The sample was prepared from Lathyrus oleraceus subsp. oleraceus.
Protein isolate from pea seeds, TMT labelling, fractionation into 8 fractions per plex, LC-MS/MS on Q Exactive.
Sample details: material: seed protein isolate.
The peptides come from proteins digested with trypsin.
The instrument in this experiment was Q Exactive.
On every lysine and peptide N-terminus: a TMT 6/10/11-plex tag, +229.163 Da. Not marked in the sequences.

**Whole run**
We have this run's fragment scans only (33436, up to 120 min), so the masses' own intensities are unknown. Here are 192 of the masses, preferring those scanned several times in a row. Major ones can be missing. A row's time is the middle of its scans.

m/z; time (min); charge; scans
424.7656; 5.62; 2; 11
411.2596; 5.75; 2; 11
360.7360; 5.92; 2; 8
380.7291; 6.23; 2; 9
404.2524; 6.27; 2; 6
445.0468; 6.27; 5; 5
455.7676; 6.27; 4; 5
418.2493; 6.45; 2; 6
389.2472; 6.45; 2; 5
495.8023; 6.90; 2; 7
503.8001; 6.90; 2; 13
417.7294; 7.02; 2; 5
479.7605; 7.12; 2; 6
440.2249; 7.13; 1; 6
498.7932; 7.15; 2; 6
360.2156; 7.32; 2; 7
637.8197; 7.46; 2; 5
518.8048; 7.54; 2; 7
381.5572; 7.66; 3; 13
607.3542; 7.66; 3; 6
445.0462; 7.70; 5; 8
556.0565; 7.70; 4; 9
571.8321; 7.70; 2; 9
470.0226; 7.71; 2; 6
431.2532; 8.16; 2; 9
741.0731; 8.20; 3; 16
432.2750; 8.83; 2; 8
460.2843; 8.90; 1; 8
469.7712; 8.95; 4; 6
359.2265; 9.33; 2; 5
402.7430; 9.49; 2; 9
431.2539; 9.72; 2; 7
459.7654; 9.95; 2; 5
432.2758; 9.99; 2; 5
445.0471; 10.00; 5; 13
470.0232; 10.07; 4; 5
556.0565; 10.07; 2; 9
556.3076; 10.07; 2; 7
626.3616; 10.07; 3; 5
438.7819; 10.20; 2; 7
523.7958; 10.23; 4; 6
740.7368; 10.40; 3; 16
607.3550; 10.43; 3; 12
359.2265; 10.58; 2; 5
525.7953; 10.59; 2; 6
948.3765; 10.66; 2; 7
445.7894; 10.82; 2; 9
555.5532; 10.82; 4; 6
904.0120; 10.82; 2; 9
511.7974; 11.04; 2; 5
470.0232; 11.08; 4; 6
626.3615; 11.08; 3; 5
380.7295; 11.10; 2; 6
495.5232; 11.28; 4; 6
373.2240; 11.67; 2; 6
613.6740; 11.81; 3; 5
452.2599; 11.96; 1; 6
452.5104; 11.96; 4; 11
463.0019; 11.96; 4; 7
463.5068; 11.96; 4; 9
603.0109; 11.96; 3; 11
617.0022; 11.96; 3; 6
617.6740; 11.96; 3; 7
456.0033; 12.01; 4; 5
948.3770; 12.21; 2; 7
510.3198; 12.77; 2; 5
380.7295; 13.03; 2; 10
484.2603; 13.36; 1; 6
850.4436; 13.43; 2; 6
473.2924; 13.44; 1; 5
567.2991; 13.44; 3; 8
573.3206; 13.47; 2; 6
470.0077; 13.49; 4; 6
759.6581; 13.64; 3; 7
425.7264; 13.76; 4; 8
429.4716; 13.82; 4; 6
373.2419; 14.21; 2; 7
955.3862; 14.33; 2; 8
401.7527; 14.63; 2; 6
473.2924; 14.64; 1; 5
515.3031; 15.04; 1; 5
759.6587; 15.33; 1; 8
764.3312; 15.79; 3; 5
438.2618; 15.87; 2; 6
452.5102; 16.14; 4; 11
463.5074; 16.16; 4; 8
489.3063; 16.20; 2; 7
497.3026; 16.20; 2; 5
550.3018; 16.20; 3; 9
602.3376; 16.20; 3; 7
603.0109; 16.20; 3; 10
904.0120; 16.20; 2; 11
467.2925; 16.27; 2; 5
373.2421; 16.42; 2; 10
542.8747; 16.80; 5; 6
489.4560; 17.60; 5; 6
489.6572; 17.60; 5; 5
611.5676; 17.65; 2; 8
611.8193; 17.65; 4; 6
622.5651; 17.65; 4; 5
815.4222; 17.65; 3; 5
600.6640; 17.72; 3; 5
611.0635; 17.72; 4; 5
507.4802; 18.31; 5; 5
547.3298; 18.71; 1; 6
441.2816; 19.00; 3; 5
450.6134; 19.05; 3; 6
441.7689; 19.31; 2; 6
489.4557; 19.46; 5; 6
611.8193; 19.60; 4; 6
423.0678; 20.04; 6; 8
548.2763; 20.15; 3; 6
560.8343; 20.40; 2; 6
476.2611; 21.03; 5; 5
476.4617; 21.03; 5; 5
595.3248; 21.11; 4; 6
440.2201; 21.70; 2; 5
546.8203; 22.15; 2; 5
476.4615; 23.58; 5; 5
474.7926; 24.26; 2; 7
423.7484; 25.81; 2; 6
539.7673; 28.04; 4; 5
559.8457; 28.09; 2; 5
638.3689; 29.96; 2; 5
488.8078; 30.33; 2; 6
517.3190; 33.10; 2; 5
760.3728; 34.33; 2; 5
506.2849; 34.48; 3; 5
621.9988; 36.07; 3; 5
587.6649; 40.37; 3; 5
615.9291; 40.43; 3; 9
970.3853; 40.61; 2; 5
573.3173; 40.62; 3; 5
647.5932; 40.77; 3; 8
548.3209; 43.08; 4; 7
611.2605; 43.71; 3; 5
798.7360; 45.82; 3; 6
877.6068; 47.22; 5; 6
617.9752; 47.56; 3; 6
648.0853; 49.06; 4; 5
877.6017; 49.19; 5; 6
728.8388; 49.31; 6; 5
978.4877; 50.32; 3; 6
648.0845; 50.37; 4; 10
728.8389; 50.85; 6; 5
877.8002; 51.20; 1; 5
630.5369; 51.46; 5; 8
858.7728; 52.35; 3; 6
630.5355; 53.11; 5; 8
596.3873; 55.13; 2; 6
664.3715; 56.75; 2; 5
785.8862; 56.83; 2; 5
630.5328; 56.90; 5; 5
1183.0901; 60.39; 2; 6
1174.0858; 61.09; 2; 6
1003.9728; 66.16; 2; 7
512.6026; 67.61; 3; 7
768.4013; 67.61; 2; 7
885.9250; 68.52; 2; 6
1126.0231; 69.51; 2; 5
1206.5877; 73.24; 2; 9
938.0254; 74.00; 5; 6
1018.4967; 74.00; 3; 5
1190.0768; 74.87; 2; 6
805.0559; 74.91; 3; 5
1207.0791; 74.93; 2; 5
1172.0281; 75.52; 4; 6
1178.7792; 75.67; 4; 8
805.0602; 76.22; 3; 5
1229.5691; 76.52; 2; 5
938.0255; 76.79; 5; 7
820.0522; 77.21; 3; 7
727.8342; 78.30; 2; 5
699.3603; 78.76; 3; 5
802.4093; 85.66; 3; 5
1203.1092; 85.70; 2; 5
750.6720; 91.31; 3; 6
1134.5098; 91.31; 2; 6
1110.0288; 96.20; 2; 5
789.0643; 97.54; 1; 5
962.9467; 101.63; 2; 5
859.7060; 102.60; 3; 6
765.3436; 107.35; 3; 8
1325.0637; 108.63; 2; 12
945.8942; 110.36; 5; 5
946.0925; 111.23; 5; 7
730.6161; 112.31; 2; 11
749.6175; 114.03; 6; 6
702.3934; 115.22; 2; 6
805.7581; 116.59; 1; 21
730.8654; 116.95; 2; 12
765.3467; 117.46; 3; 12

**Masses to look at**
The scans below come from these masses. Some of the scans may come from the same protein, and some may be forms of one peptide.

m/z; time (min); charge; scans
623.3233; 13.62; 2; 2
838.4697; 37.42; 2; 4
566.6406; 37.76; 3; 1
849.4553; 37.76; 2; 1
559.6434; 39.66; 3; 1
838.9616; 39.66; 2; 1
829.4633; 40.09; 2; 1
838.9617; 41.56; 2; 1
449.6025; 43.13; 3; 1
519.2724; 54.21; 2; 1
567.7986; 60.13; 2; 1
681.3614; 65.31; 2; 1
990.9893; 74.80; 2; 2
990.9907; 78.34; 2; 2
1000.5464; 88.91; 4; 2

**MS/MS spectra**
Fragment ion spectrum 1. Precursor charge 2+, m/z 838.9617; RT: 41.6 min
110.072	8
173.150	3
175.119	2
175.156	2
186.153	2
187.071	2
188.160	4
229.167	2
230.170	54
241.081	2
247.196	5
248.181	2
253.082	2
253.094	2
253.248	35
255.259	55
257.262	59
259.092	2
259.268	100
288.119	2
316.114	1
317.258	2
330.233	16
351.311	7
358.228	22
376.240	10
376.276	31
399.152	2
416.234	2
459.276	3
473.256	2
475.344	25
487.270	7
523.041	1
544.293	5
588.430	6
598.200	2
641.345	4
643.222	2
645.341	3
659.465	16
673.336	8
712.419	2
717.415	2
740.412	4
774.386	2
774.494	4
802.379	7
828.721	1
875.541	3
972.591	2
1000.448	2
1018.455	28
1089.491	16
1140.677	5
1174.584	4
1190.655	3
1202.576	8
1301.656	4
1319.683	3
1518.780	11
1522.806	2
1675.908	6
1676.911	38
Marked peaks:
- y1+, 376.276
- y2+, 475.344
- y3+, 588.430
- y4+, 659.465
- y5+, 774.494
- y6+, 875.541
- y9+, 1190.655
- y10+, 1319.683
- b1+, 358.228
- b2+, 487.270
- b3+, 544.293
- b4+, 673.336
- b5+, 802.379
- b7+, 1018.455
- b8+, 1089.491
- b9+, 1202.576
- b7-H2O+, 1000.448
- a1+, 330.233
- a2+, 459.276
- a4+, 645.341
- a5+, 774.386
- a9+, 1174.584
- precursor+, 1676.911
- internal TDA, 288.119
- internal Q(+0.98)GE, 316.114
- whole tag, 230.170
Shortlist:
* QQ(+0.98)GEETDAIVK, very strong
Source protein: Convicilin (cvc, Q9M3X6)

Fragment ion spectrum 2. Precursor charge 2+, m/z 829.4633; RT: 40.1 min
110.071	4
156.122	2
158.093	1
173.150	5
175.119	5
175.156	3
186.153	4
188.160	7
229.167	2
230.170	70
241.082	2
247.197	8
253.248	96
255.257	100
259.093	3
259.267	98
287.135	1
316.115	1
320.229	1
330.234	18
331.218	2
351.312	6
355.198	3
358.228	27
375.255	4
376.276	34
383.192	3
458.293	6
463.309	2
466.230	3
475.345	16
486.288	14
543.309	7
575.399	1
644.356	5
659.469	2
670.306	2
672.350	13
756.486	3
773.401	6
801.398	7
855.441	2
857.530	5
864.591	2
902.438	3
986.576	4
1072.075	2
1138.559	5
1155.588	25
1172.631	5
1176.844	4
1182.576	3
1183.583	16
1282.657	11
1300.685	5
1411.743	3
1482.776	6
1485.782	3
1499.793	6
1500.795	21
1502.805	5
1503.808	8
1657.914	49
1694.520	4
Compared with scan 1, the neutral mass is about 19.00 Da lighter. Shared peaks include that scan's b1+, y1+, y2+ and y4+. Moved by the same mass: scan 1's b9+ to 1183.583, y10+ to 1300.685.
Marked peaks:
- y1+, 376.276
- y2+, 475.345
- y4+, 659.469
- y5+, 756.486
- y6+, 857.530
- y7+, 986.576
- y9+, 1172.631
- y10+, 1300.685
- b1+, 358.228
- b2+, 486.288
- b3+, 543.309
- b4+, 672.350
- b5+, 801.398
- b6+, 902.438
- b9+, 1183.583
- b10+, 1282.657
- a1+, 330.234
- a2+, 458.293
- a4+, 644.356
- a5+, 773.401
- a9+, 1155.588
- precursor+, 1657.914
- internal GEE, 316.115
- internal TD(-18.01)AI, 383.192
- whole tag, 230.170
Shortlist:
* QQGEETD(-18.01)AIVK, strong
Source protein: Convicilin (cvc, Q9M3X6)

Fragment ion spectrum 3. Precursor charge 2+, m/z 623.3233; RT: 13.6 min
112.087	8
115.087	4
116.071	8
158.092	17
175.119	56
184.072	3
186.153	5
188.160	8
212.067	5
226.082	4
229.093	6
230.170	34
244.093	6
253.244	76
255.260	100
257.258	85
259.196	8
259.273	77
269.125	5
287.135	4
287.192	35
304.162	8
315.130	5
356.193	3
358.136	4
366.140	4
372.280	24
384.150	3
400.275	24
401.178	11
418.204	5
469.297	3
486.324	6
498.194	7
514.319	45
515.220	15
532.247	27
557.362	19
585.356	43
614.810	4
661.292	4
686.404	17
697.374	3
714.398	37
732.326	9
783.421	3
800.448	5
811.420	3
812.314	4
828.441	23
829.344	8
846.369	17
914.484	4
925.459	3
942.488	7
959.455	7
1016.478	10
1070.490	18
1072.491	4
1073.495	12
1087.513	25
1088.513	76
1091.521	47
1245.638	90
Marked peaks:
- y1+, 175.119
- y2+, 304.162
- y3+, 418.204
- y4+, 532.247
- y5+, 661.292
- y6+, 732.326
- y7+, 846.369
- y8+, 959.455
- b1+, 287.192
- b2+, 400.275
- b3+, 514.319
- b4+, 585.356
- b5+, 714.398
- b6+, 828.441
- b7+, 942.488
- y1-NH3+, 158.092
- y2-NH3+, 287.135
- y3-NH3+, 401.178
- y4-NH3+, 515.220
- y7-NH3+, 829.344
- b5-NH3+, 697.374
- b6-NH3+, 811.420
- b7-NH3+, 925.459
- a1+, 259.196
- a2+, 372.280
- a3+, 486.324
- a4+, 557.362
- a5+, 686.404
- a6+, 800.448
- a7+, 914.484
- precursor-NH3++, 614.810
- precursor+, 1245.638
- internal NAE, 315.130
- internal ENN, 358.136
- imm(R-NH3), 112.087
- whole tag, 230.170
Shortlist:
* GINAENNER, very strong
Source protein: Convicilin (cvc, Q9M3X6)

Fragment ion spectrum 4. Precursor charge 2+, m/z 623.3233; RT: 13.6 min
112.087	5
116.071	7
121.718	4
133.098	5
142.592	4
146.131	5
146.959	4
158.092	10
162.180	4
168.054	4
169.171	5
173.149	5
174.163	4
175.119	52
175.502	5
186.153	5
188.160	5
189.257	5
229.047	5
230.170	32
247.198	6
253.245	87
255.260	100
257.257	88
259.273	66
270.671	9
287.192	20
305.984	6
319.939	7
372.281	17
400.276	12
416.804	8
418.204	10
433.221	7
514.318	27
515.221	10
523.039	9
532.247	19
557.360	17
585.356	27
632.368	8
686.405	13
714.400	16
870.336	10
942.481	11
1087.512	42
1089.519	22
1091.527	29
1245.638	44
Same precursor as scan 3 and at about the same time. Shared peaks include scan 3's b2+, b3+, b4+, b5+, b7+, y1+, y3+ and y4+.
Marked peaks:
- y1+, 175.119
- y3+, 418.204
- y4+, 532.247
- b1+, 287.192
- b2+, 400.276
- b3+, 514.318
- b4+, 585.356
- b5+, 714.400
- b7+, 942.481
- y1-NH3+, 158.092
- y4-NH3+, 515.221
- a2+, 372.281
- a4+, 557.360
- a5+, 686.405
- precursor+, 1245.638
- imm(R-NH3), 112.087
- whole tag, 230.170
Shortlist:
* GINAENNER, very strong
Source protein: Convicilin (cvc, Q9M3X6)

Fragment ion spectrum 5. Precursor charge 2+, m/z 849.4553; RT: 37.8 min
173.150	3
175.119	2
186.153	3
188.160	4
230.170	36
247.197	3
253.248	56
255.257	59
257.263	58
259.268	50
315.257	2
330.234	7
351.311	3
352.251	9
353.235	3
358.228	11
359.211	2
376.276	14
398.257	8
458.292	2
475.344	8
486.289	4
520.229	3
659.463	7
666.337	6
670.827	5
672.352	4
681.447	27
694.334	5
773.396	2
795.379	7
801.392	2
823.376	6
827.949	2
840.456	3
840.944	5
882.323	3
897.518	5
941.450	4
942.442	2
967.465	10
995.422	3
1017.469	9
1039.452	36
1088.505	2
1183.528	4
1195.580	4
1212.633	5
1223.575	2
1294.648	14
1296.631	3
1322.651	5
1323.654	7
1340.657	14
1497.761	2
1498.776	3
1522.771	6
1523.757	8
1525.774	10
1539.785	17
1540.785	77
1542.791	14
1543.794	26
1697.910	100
Compared with scan 1, this peptide measures about 20.99 Da heavier. Shared peaks include scan 1's b1+, y1+, y2+ and y4+. Shifted by that mass: scan 1's b7+ to 1039.452, b9+ to 1223.575.
Marked peaks:
- y1+, 376.276
- y2+, 475.344
- y4+, 659.463
- y6+, 897.518
- y9+, 1212.633
- b1+, 358.228
- b2+, 486.289
- b4+, 672.352
- b5+, 801.392
- b7+, 1039.452
- b9+, 1223.575
- b10+, 1322.651
- y10-NH3+, 1323.654
- a1+, 330.234
- a2+, 458.292
- a5+, 773.396
- a9+, 1195.580
- a10+, 1294.648
- precursor-H2O++, 840.456
- precursor-NH3++, 840.944
- precursor+, 1697.910
- whole tag, 230.170
Shortlist:
* QQGEETDAIVK + a sodium ion in place of a proton (+21.982 Da) (site open), strong
Source protein: Convicilin (cvc, Q9M3X6)

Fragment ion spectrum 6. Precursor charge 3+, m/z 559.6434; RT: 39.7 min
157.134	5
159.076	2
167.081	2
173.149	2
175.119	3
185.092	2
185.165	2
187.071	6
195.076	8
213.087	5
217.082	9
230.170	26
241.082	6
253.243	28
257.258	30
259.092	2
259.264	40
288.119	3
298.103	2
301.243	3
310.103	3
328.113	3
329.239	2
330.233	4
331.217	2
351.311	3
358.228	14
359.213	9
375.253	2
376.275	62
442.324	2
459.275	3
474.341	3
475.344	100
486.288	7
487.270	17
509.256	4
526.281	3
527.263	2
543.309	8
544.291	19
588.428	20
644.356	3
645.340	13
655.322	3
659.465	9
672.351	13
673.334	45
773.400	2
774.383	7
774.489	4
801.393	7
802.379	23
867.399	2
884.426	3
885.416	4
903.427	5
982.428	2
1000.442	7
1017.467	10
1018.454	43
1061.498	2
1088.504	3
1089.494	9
The same neutral mass as scan 1, in a different charge state, but 2 min earlier. A modification may sit on another residue here, which would move the fragments between the two sites. Recurring here: scan 1's b5+, b7+, b8+, y1+, y2+, y3+, y4+ and y5+.
Marked peaks:
- y1+, 376.275
- y2+, 475.344
- y3+, 588.428
- y4+, 659.465
- y4++, 330.233
- y5+, 774.489
- b1+, 359.213
- b2+, 487.270
- b3+, 544.291
- b4+, 673.334
- b5+, 802.379
- b6+, 903.427
- b7+, 1018.454
- b8+, 1089.494
- b3-H2O+, 526.281
- b3-NH3+, 527.263
- b4-H2O+, 655.322
- b6-H2O+, 885.416
- b7-H2O+, 1000.442
- a1+, 331.217
- a2+, 459.275
- a4+, 645.340
- a5+, 774.383
- a8+, 1061.498
- internal GE-CO, 159.076
- internal GE, 187.071
- internal TD, 217.082
- internal EE-H2O, 241.082
- internal EE, 259.092
- internal TDA, 288.119
- whole tag, 230.170
Shortlist:
* Q(+0.98)QGEETDAIVK, weak
* QQ(+0.98)GEETDAIVK, weak
The doubt is over which residue is modified.
Source protein: Convicilin (cvc, Q9M3X6)

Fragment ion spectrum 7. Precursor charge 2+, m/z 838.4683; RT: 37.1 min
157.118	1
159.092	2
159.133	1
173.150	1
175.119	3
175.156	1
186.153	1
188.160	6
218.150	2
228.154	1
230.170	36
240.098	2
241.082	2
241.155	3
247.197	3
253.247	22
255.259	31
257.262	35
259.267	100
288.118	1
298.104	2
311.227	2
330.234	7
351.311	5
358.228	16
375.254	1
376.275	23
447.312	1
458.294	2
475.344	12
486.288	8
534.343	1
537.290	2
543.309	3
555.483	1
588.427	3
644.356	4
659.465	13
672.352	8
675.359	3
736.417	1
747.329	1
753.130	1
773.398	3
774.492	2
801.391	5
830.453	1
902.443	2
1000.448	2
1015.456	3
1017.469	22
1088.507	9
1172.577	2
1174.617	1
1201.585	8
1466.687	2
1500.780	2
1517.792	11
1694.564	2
Relative to scan 1, this peptide measures about 0.99 Da lighter. The peaks in common include scan 1's b1+, y1+, y2+, y3+, y4+ and y5+. Moved by the same mass: that scan's b2+ to 486.288, b3+ to 543.309, b4+ to 672.352, b5+ to 801.391, b7+ to 1017.469.
Marked peaks:
- y1+, 376.275
- y2+, 475.344
- y3+, 588.427
- y4+, 659.465
- y5+, 774.492
- b1+, 358.228
- b2+, 486.288
- b3+, 543.309
- b4+, 672.352
- b5+, 801.391
- b6+, 902.443
- b7+, 1017.469
- b8+, 1088.507
- b9+, 1201.585
- b7-NH3+, 1000.448
- a1+, 330.234
- a2+, 458.294
- a4+, 644.356
- a5+, 773.398
- internal TDA, 288.118
- whole tag, 230.170
Shortlist:
* QQGEETDAIVK, very strong
Source protein: Convicilin (cvc, Q9M3X6)

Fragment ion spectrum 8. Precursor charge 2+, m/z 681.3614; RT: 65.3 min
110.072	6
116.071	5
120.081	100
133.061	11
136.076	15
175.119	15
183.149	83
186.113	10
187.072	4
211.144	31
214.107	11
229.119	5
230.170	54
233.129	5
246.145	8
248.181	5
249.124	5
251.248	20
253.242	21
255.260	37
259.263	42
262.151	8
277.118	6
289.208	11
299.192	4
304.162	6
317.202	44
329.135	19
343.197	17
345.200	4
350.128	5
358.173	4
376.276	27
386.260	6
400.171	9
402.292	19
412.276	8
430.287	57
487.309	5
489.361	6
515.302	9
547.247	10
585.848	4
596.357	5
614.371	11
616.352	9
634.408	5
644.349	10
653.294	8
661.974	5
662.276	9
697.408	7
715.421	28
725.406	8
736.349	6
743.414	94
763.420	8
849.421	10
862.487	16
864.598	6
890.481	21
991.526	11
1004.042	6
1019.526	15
Marked peaks:
- y1+, 133.061
- y2+, 246.145
- y3+, 343.197
- b1+, 317.202
- b2+, 430.287
- b4+, 614.371
- b5+, 743.414
- b6+, 890.481
- b7+, 1019.526
- y2-NH3+, 229.119
- b2-H2O+, 412.276
- b4-H2O+, 596.357
- b5-H2O+, 725.406
- a1+, 289.208
- a2+, 402.292
- a5+, 715.421
- a6+, 862.487
- a7+, 991.526
- internal LP-CO, 183.149
- internal LP, 211.144
- internal EF-CO, 249.124
- internal EF, 277.118
- imm(F), 120.081
- whole tag, 230.170
Shortlist:
* SLPSEFEPIN, very strong
Source protein: Convicilin (cvc, Q9M3X6)

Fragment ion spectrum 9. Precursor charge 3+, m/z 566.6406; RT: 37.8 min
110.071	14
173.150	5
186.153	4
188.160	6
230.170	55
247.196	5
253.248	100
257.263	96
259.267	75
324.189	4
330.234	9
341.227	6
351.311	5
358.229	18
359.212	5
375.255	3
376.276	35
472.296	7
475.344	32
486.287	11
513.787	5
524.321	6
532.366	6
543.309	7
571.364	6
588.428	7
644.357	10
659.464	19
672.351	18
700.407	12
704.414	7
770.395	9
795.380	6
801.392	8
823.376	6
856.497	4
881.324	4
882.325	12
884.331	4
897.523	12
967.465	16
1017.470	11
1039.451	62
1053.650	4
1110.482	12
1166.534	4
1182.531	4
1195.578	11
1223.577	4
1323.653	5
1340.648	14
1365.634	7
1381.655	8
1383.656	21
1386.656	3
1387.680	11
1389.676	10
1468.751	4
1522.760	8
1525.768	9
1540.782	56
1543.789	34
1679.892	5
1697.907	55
Same neutral mass as scan 5, in a different charge state and at about the same time. Shared peaks include that scan's b4+, b5+, b7+, b9+, y1+, y2+, y4+ and y6+.
Marked peaks:
- y1+, 376.276
- y2+, 475.344
- y3+, 588.428
- y4+, 659.464
- y4++, 330.234
- y6+, 897.523
- y7++, 513.787
- b1+, 358.229
- b2+, 486.287
- b3+, 543.309
- b4+, 672.351
- b5+, 801.392
- b7+, 1039.451
- b8+, 1110.482
- b9+, 1223.577
- y10-NH3+, 1323.653
- a4+, 644.357
- a9+, 1195.578
- precursor+, 1697.907
- whole tag, 230.170
Shortlist:
* QQGEETDAIVK plus a sodium ion in place of a proton (+21.982 Da), site not determined, strong
Source protein: Convicilin (cvc, Q9M3X6)

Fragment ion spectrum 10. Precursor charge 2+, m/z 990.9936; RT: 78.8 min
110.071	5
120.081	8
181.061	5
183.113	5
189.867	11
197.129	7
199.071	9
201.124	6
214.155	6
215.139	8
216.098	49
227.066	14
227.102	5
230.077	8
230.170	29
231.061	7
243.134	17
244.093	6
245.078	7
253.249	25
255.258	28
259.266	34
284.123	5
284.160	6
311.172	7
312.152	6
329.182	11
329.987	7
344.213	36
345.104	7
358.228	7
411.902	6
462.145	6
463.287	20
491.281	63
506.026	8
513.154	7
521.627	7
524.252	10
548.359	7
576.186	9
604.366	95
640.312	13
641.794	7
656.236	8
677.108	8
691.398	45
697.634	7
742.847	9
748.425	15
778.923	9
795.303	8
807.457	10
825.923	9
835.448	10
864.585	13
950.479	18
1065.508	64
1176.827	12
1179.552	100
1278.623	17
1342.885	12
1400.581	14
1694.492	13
Marked peaks:
- b1+, 344.213
- b2+, 491.281
- b3+, 604.366
- b4+, 691.398
- b5+, 748.425
- b6+, 835.448
- b7+, 950.479
- b8+, 1065.508
- b9+, 1179.552
- b10+, 1278.623
- y2-H2O+, 244.093
- y2-NH3+, 245.078
- a2+, 463.287
- a6+, 807.457
- internal LS-H2O, 183.113
- internal LS, 201.124
- internal IE-CO, 215.139
- internal SQ, 216.098
- internal DN, 230.077
- internal DD, 231.061
- internal IE, 243.134
- internal ISQ-H2O, 311.172
- internal ISQ, 329.182
- internal DDN, 345.104
- imm(F), 120.081
- whole tag, 230.170
Shortlist:
* NFLSGSDDNVISQIEN, very strong
Source protein: Convicilin (cvc, Q9M3X6)

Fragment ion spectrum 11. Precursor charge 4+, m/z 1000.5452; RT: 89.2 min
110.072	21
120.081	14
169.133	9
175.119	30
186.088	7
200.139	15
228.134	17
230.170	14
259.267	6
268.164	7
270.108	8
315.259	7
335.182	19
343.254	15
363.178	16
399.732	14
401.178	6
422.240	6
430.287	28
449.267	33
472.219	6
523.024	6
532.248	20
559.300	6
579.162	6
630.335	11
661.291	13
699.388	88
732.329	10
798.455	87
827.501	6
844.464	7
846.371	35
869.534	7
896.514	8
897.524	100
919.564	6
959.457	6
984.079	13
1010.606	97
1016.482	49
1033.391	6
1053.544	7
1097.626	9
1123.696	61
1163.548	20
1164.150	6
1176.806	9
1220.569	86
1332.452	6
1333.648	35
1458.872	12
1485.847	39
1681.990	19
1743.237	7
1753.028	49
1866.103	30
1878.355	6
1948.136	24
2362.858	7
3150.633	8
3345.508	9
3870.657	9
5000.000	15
Against scan 3, this peptide measures about 2753.52 Da heavier. The peaks in common include that scan's y1+, y4+, y5+, y6+, y7+ and y8+.
Marked peaks:
- y1+, 175.119
- y4+, 532.248
- y5+, 661.291
- y6+, 732.329
- y7+, 846.371
- y8+, 959.457
- y9+, 1016.482
- y10+, 1163.548
- y11+, 1220.569
- y12+, 1333.648
- b1+, 343.254
- b2+, 430.287
- b5+, 699.388
- b6+, 798.455
- b7+, 897.524
- b8+, 1010.606
- b9+, 1123.696
- b15+, 1681.990
- b16+, 1753.028
- b17+, 1866.103
- b18++, 984.079
- y3-NH3+, 401.178
- b21-H2O++, 1097.626
- a1+, 315.259
- a7+, 869.534
- internal NA, 186.088
- internal NL-CO, 200.139
- internal NL, 228.134
- internal PVA, 268.164
- internal PGD, 270.108
- internal PAGH, 363.178
- internal PAGHPV, 559.300
- imm(H), 110.072
- imm(F), 120.081
- whole tag, 230.170
Shortlist:
* LSPGDVVIIPAGHPVAITASSNLNLLGFGINAENNER, very strong
Source protein: Convicilin (cvc, Q9M3X6)

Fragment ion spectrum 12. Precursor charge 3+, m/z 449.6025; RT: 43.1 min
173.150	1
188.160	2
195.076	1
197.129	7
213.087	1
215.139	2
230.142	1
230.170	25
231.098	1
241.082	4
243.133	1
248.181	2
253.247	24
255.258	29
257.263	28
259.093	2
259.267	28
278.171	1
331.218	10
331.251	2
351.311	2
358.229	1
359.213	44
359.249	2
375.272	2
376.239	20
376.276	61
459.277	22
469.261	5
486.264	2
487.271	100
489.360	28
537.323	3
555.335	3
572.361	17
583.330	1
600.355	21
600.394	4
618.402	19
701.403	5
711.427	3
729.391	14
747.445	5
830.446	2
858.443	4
Marked peaks:
- y1+, 376.276
- y2+, 489.360
- y3+, 618.402
- y4+, 747.445
- b1+, 359.213
- b2+, 487.271
- b3+, 600.355
- b4+, 729.391
- b5+, 858.443
- y1-NH3+, 359.249
- y3-H2O+, 600.394
- b2-H2O+, 469.261
- b3-NH3+, 583.330
- a1+, 331.218
- a2+, 459.277
- a3+, 572.361
- a4+, 701.403
- a5+, 830.446
- internal IE-CO, 215.139
- internal EE-CO, 231.098
- internal EE-H2O, 241.082
- internal IE, 243.133
- internal EE, 259.093
- whole tag, 230.170
Shortlist:
* EQIEELK, very strong
Source protein: Convicilin (cvc, Q9M3X6)

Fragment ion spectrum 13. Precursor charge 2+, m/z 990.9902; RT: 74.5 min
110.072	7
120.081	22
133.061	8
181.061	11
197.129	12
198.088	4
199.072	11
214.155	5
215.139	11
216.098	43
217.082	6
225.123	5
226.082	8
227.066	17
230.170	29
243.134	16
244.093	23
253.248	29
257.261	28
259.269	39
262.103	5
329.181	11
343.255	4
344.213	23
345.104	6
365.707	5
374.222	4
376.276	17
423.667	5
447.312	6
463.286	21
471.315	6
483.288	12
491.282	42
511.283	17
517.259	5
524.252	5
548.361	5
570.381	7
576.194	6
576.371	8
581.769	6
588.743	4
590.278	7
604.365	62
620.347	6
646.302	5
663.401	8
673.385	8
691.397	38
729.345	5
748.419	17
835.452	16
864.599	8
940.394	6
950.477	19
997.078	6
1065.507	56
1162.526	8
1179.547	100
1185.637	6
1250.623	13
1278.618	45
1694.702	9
The same precursor as scan 10, but 4 min earlier. The peaks in common include scan 10's b3+, b4+, b5+, b6+, b7+, b8+, b9+ and b10+.
Marked peaks:
- y1+, 133.061
- y2+, 262.103
- y5+, 590.278
- b1+, 344.213
- b2+, 491.282
- b3+, 604.365
- b4+, 691.397
- b5+, 748.419
- b6+, 835.452
- b7+, 950.477
- b8+, 1065.507
- b9+, 1179.547
- b10+, 1278.618
- y2-H2O+, 244.093
- b4-H2O+, 673.385
- b9-NH3+, 1162.526
- a2+, 463.286
- a3+, 576.371
- a4+, 663.401
- a10+, 1250.623
- internal SQ-H2O, 198.088
- internal IE-CO, 215.139
- internal SQ, 216.098
- internal IE-H2O, 225.123
- internal IE, 243.134
- internal ISQ, 329.181
- internal DDN, 345.104
- imm(F), 120.081
- whole tag, 230.170
Shortlist:
* NFLSGSDDNVISQIEN, very strong
Source protein: Convicilin (cvc, Q9M3X6)

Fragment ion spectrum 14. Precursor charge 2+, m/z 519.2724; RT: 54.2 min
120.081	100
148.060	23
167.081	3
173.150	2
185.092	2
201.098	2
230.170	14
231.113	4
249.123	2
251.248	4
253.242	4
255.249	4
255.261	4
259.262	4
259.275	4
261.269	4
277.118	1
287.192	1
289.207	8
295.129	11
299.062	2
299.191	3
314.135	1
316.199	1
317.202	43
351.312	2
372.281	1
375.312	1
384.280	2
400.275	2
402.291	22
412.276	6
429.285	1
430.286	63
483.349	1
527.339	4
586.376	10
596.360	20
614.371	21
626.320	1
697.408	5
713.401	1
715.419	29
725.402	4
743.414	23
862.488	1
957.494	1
Relative to scan 8, the neutral mass is about 324.18 Da lighter. The peaks in common include that scan's b1+, b2+, b4+ and b5+.
Marked peaks:
- y1+, 148.060
- y2+, 295.129
- b1+, 317.202
- b2+, 430.286
- b3+, 527.339
- b4+, 614.371
- b5+, 743.414
- y2-H2O+, 277.118
- b2-H2O+, 412.276
- b4-H2O+, 596.360
- b5-H2O+, 725.402
- a1+, 289.207
- a2+, 402.291
- a4+, 586.376
- a5+, 715.419
- internal PS-H2O, 167.081
- internal PS, 185.092
- internal PSE, 314.135
- imm(F), 120.081
- whole tag, 230.170
Shortlist:
* SLPSEFE, very strong
Source protein: Convicilin (cvc, Q9M3X6)

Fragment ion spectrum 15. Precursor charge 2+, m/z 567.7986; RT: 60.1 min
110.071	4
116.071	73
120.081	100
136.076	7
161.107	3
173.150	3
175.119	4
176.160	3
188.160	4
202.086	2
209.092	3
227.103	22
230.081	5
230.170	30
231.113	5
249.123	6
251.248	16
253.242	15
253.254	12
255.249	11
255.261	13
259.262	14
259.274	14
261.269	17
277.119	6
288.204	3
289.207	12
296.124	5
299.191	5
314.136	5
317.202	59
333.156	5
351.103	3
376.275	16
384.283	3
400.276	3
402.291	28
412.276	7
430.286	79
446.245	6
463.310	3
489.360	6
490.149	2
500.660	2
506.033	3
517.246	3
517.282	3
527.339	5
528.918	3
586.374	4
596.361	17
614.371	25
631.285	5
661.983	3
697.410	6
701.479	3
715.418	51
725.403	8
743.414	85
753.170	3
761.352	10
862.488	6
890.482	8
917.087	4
Against scan 14, the neutral mass is about 97.05 Da heavier. The peaks in common include scan 14's b1+, b2+, b3+, b4+ and b5+.
Marked peaks:
- y1+, 116.071
- b1+, 317.202
- b2+, 430.286
- b3+, 527.339
- b4+, 614.371
- b5+, 743.414
- b6+, 890.482
- y2-H2O+, 227.103
- b2-H2O+, 412.276
- b4-H2O+, 596.361
- b5-H2O+, 725.403
- a1+, 289.207
- a2+, 402.291
- a4+, 586.374
- a5+, 715.418
- a6+, 862.488
- internal EF-CO, 249.123
- internal EF, 277.119
- internal PSE-H2O, 296.124
- internal PSE, 314.136
- imm(F), 120.081
- whole tag, 230.170
Shortlist:
* SLPSEFEP, very strong
Source protein: Convicilin (cvc, Q9M3X6)

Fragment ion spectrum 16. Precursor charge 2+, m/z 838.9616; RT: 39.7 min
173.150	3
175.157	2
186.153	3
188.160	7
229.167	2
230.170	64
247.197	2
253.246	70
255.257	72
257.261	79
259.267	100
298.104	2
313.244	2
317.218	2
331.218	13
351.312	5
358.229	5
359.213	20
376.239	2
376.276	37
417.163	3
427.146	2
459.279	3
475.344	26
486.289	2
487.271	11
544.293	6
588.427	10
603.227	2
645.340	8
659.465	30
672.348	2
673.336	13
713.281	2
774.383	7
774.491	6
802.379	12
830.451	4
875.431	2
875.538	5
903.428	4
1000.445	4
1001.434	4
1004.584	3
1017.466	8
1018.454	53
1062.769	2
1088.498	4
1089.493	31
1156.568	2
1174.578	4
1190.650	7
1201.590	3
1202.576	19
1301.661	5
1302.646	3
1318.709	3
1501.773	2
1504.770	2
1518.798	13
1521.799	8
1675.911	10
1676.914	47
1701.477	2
Same precursor as scan 1, but 2 min earlier. A modification may sit on another residue here, which would move the fragments between the two sites. Recurring here: that scan's b9+, y1+, y2+, y3+, y4+, y5+, y6+ and y9+.
Marked peaks:
- y1+, 376.276
- y2+, 475.344
- y3+, 588.427
- y4+, 659.465
- y5+, 774.491
- y6+, 875.538
- y7+, 1004.584
- y9+, 1190.650
- y10+, 1318.709
- b1+, 359.213
- b2+, 487.271
- b3+, 544.293
- b4+, 673.336
- b5+, 802.379
- b6+, 903.428
- b7+, 1018.454
- b8+, 1089.493
- b9+, 1202.576
- b7-H2O+, 1000.445
- b7-NH3+, 1001.434
- a1+, 331.218
- a2+, 459.279
- a4+, 645.340
- a5+, 774.383
- a6+, 875.431
- a9+, 1174.578
- precursor-NH3++, 830.451
- precursor+, 1676.914
- internal GEET, 417.163
- whole tag, 230.170
Shortlist:
* Q(+0.98)QGEETDAIVK, strong
* QQ(+0.98)GEETDAIVK, very weak
The doubt is over which residue is modified.
Source protein: Convicilin (cvc, Q9M3X6)

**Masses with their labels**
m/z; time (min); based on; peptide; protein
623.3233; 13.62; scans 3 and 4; GINAENNER; cvc
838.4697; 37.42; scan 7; QQGEETDAIVK; cvc
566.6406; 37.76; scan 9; QQGEETDAIVK with a sodium ion in place of a proton (+21.982 Da) (unlocalised); cvc
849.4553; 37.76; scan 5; QQGEETDAIVK plus a sodium ion in place of a proton (+21.982 Da), site not determined; cvc
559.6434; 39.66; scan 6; Q(+0.98)QGEETDAIVK (site uncertain); cvc
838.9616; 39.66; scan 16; Q(+0.98)QGEETDAIVK (site uncertain); cvc
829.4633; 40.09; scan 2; QQGEETD(-18.01)AIVK; cvc
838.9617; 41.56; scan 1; QQ(+0.98)GEETDAIVK; cvc
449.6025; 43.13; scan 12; EQIEELK; cvc
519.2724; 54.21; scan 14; SLPSEFE; cvc
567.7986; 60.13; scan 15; SLPSEFEP; cvc
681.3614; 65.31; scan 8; SLPSEFEPIN; cvc
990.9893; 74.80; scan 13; NFLSGSDDNVISQIEN; cvc
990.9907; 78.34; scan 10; NFLSGSDDNVISQIEN; cvc
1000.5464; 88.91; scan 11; LSPGDVVIIPAGHPVAITASSNLNLLGFGINAENNER; cvc

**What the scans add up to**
- Scans 1, 2, 3, 4, 5, 6, 7, 8, 9, 10, 11, 12, 13, 14, 15 and 16: 8 peptides of Convicilin (cvc, Q9M3X6). These scans cover residues 374-384, 388-394, 404-413 and 508-560 of its 613 residues.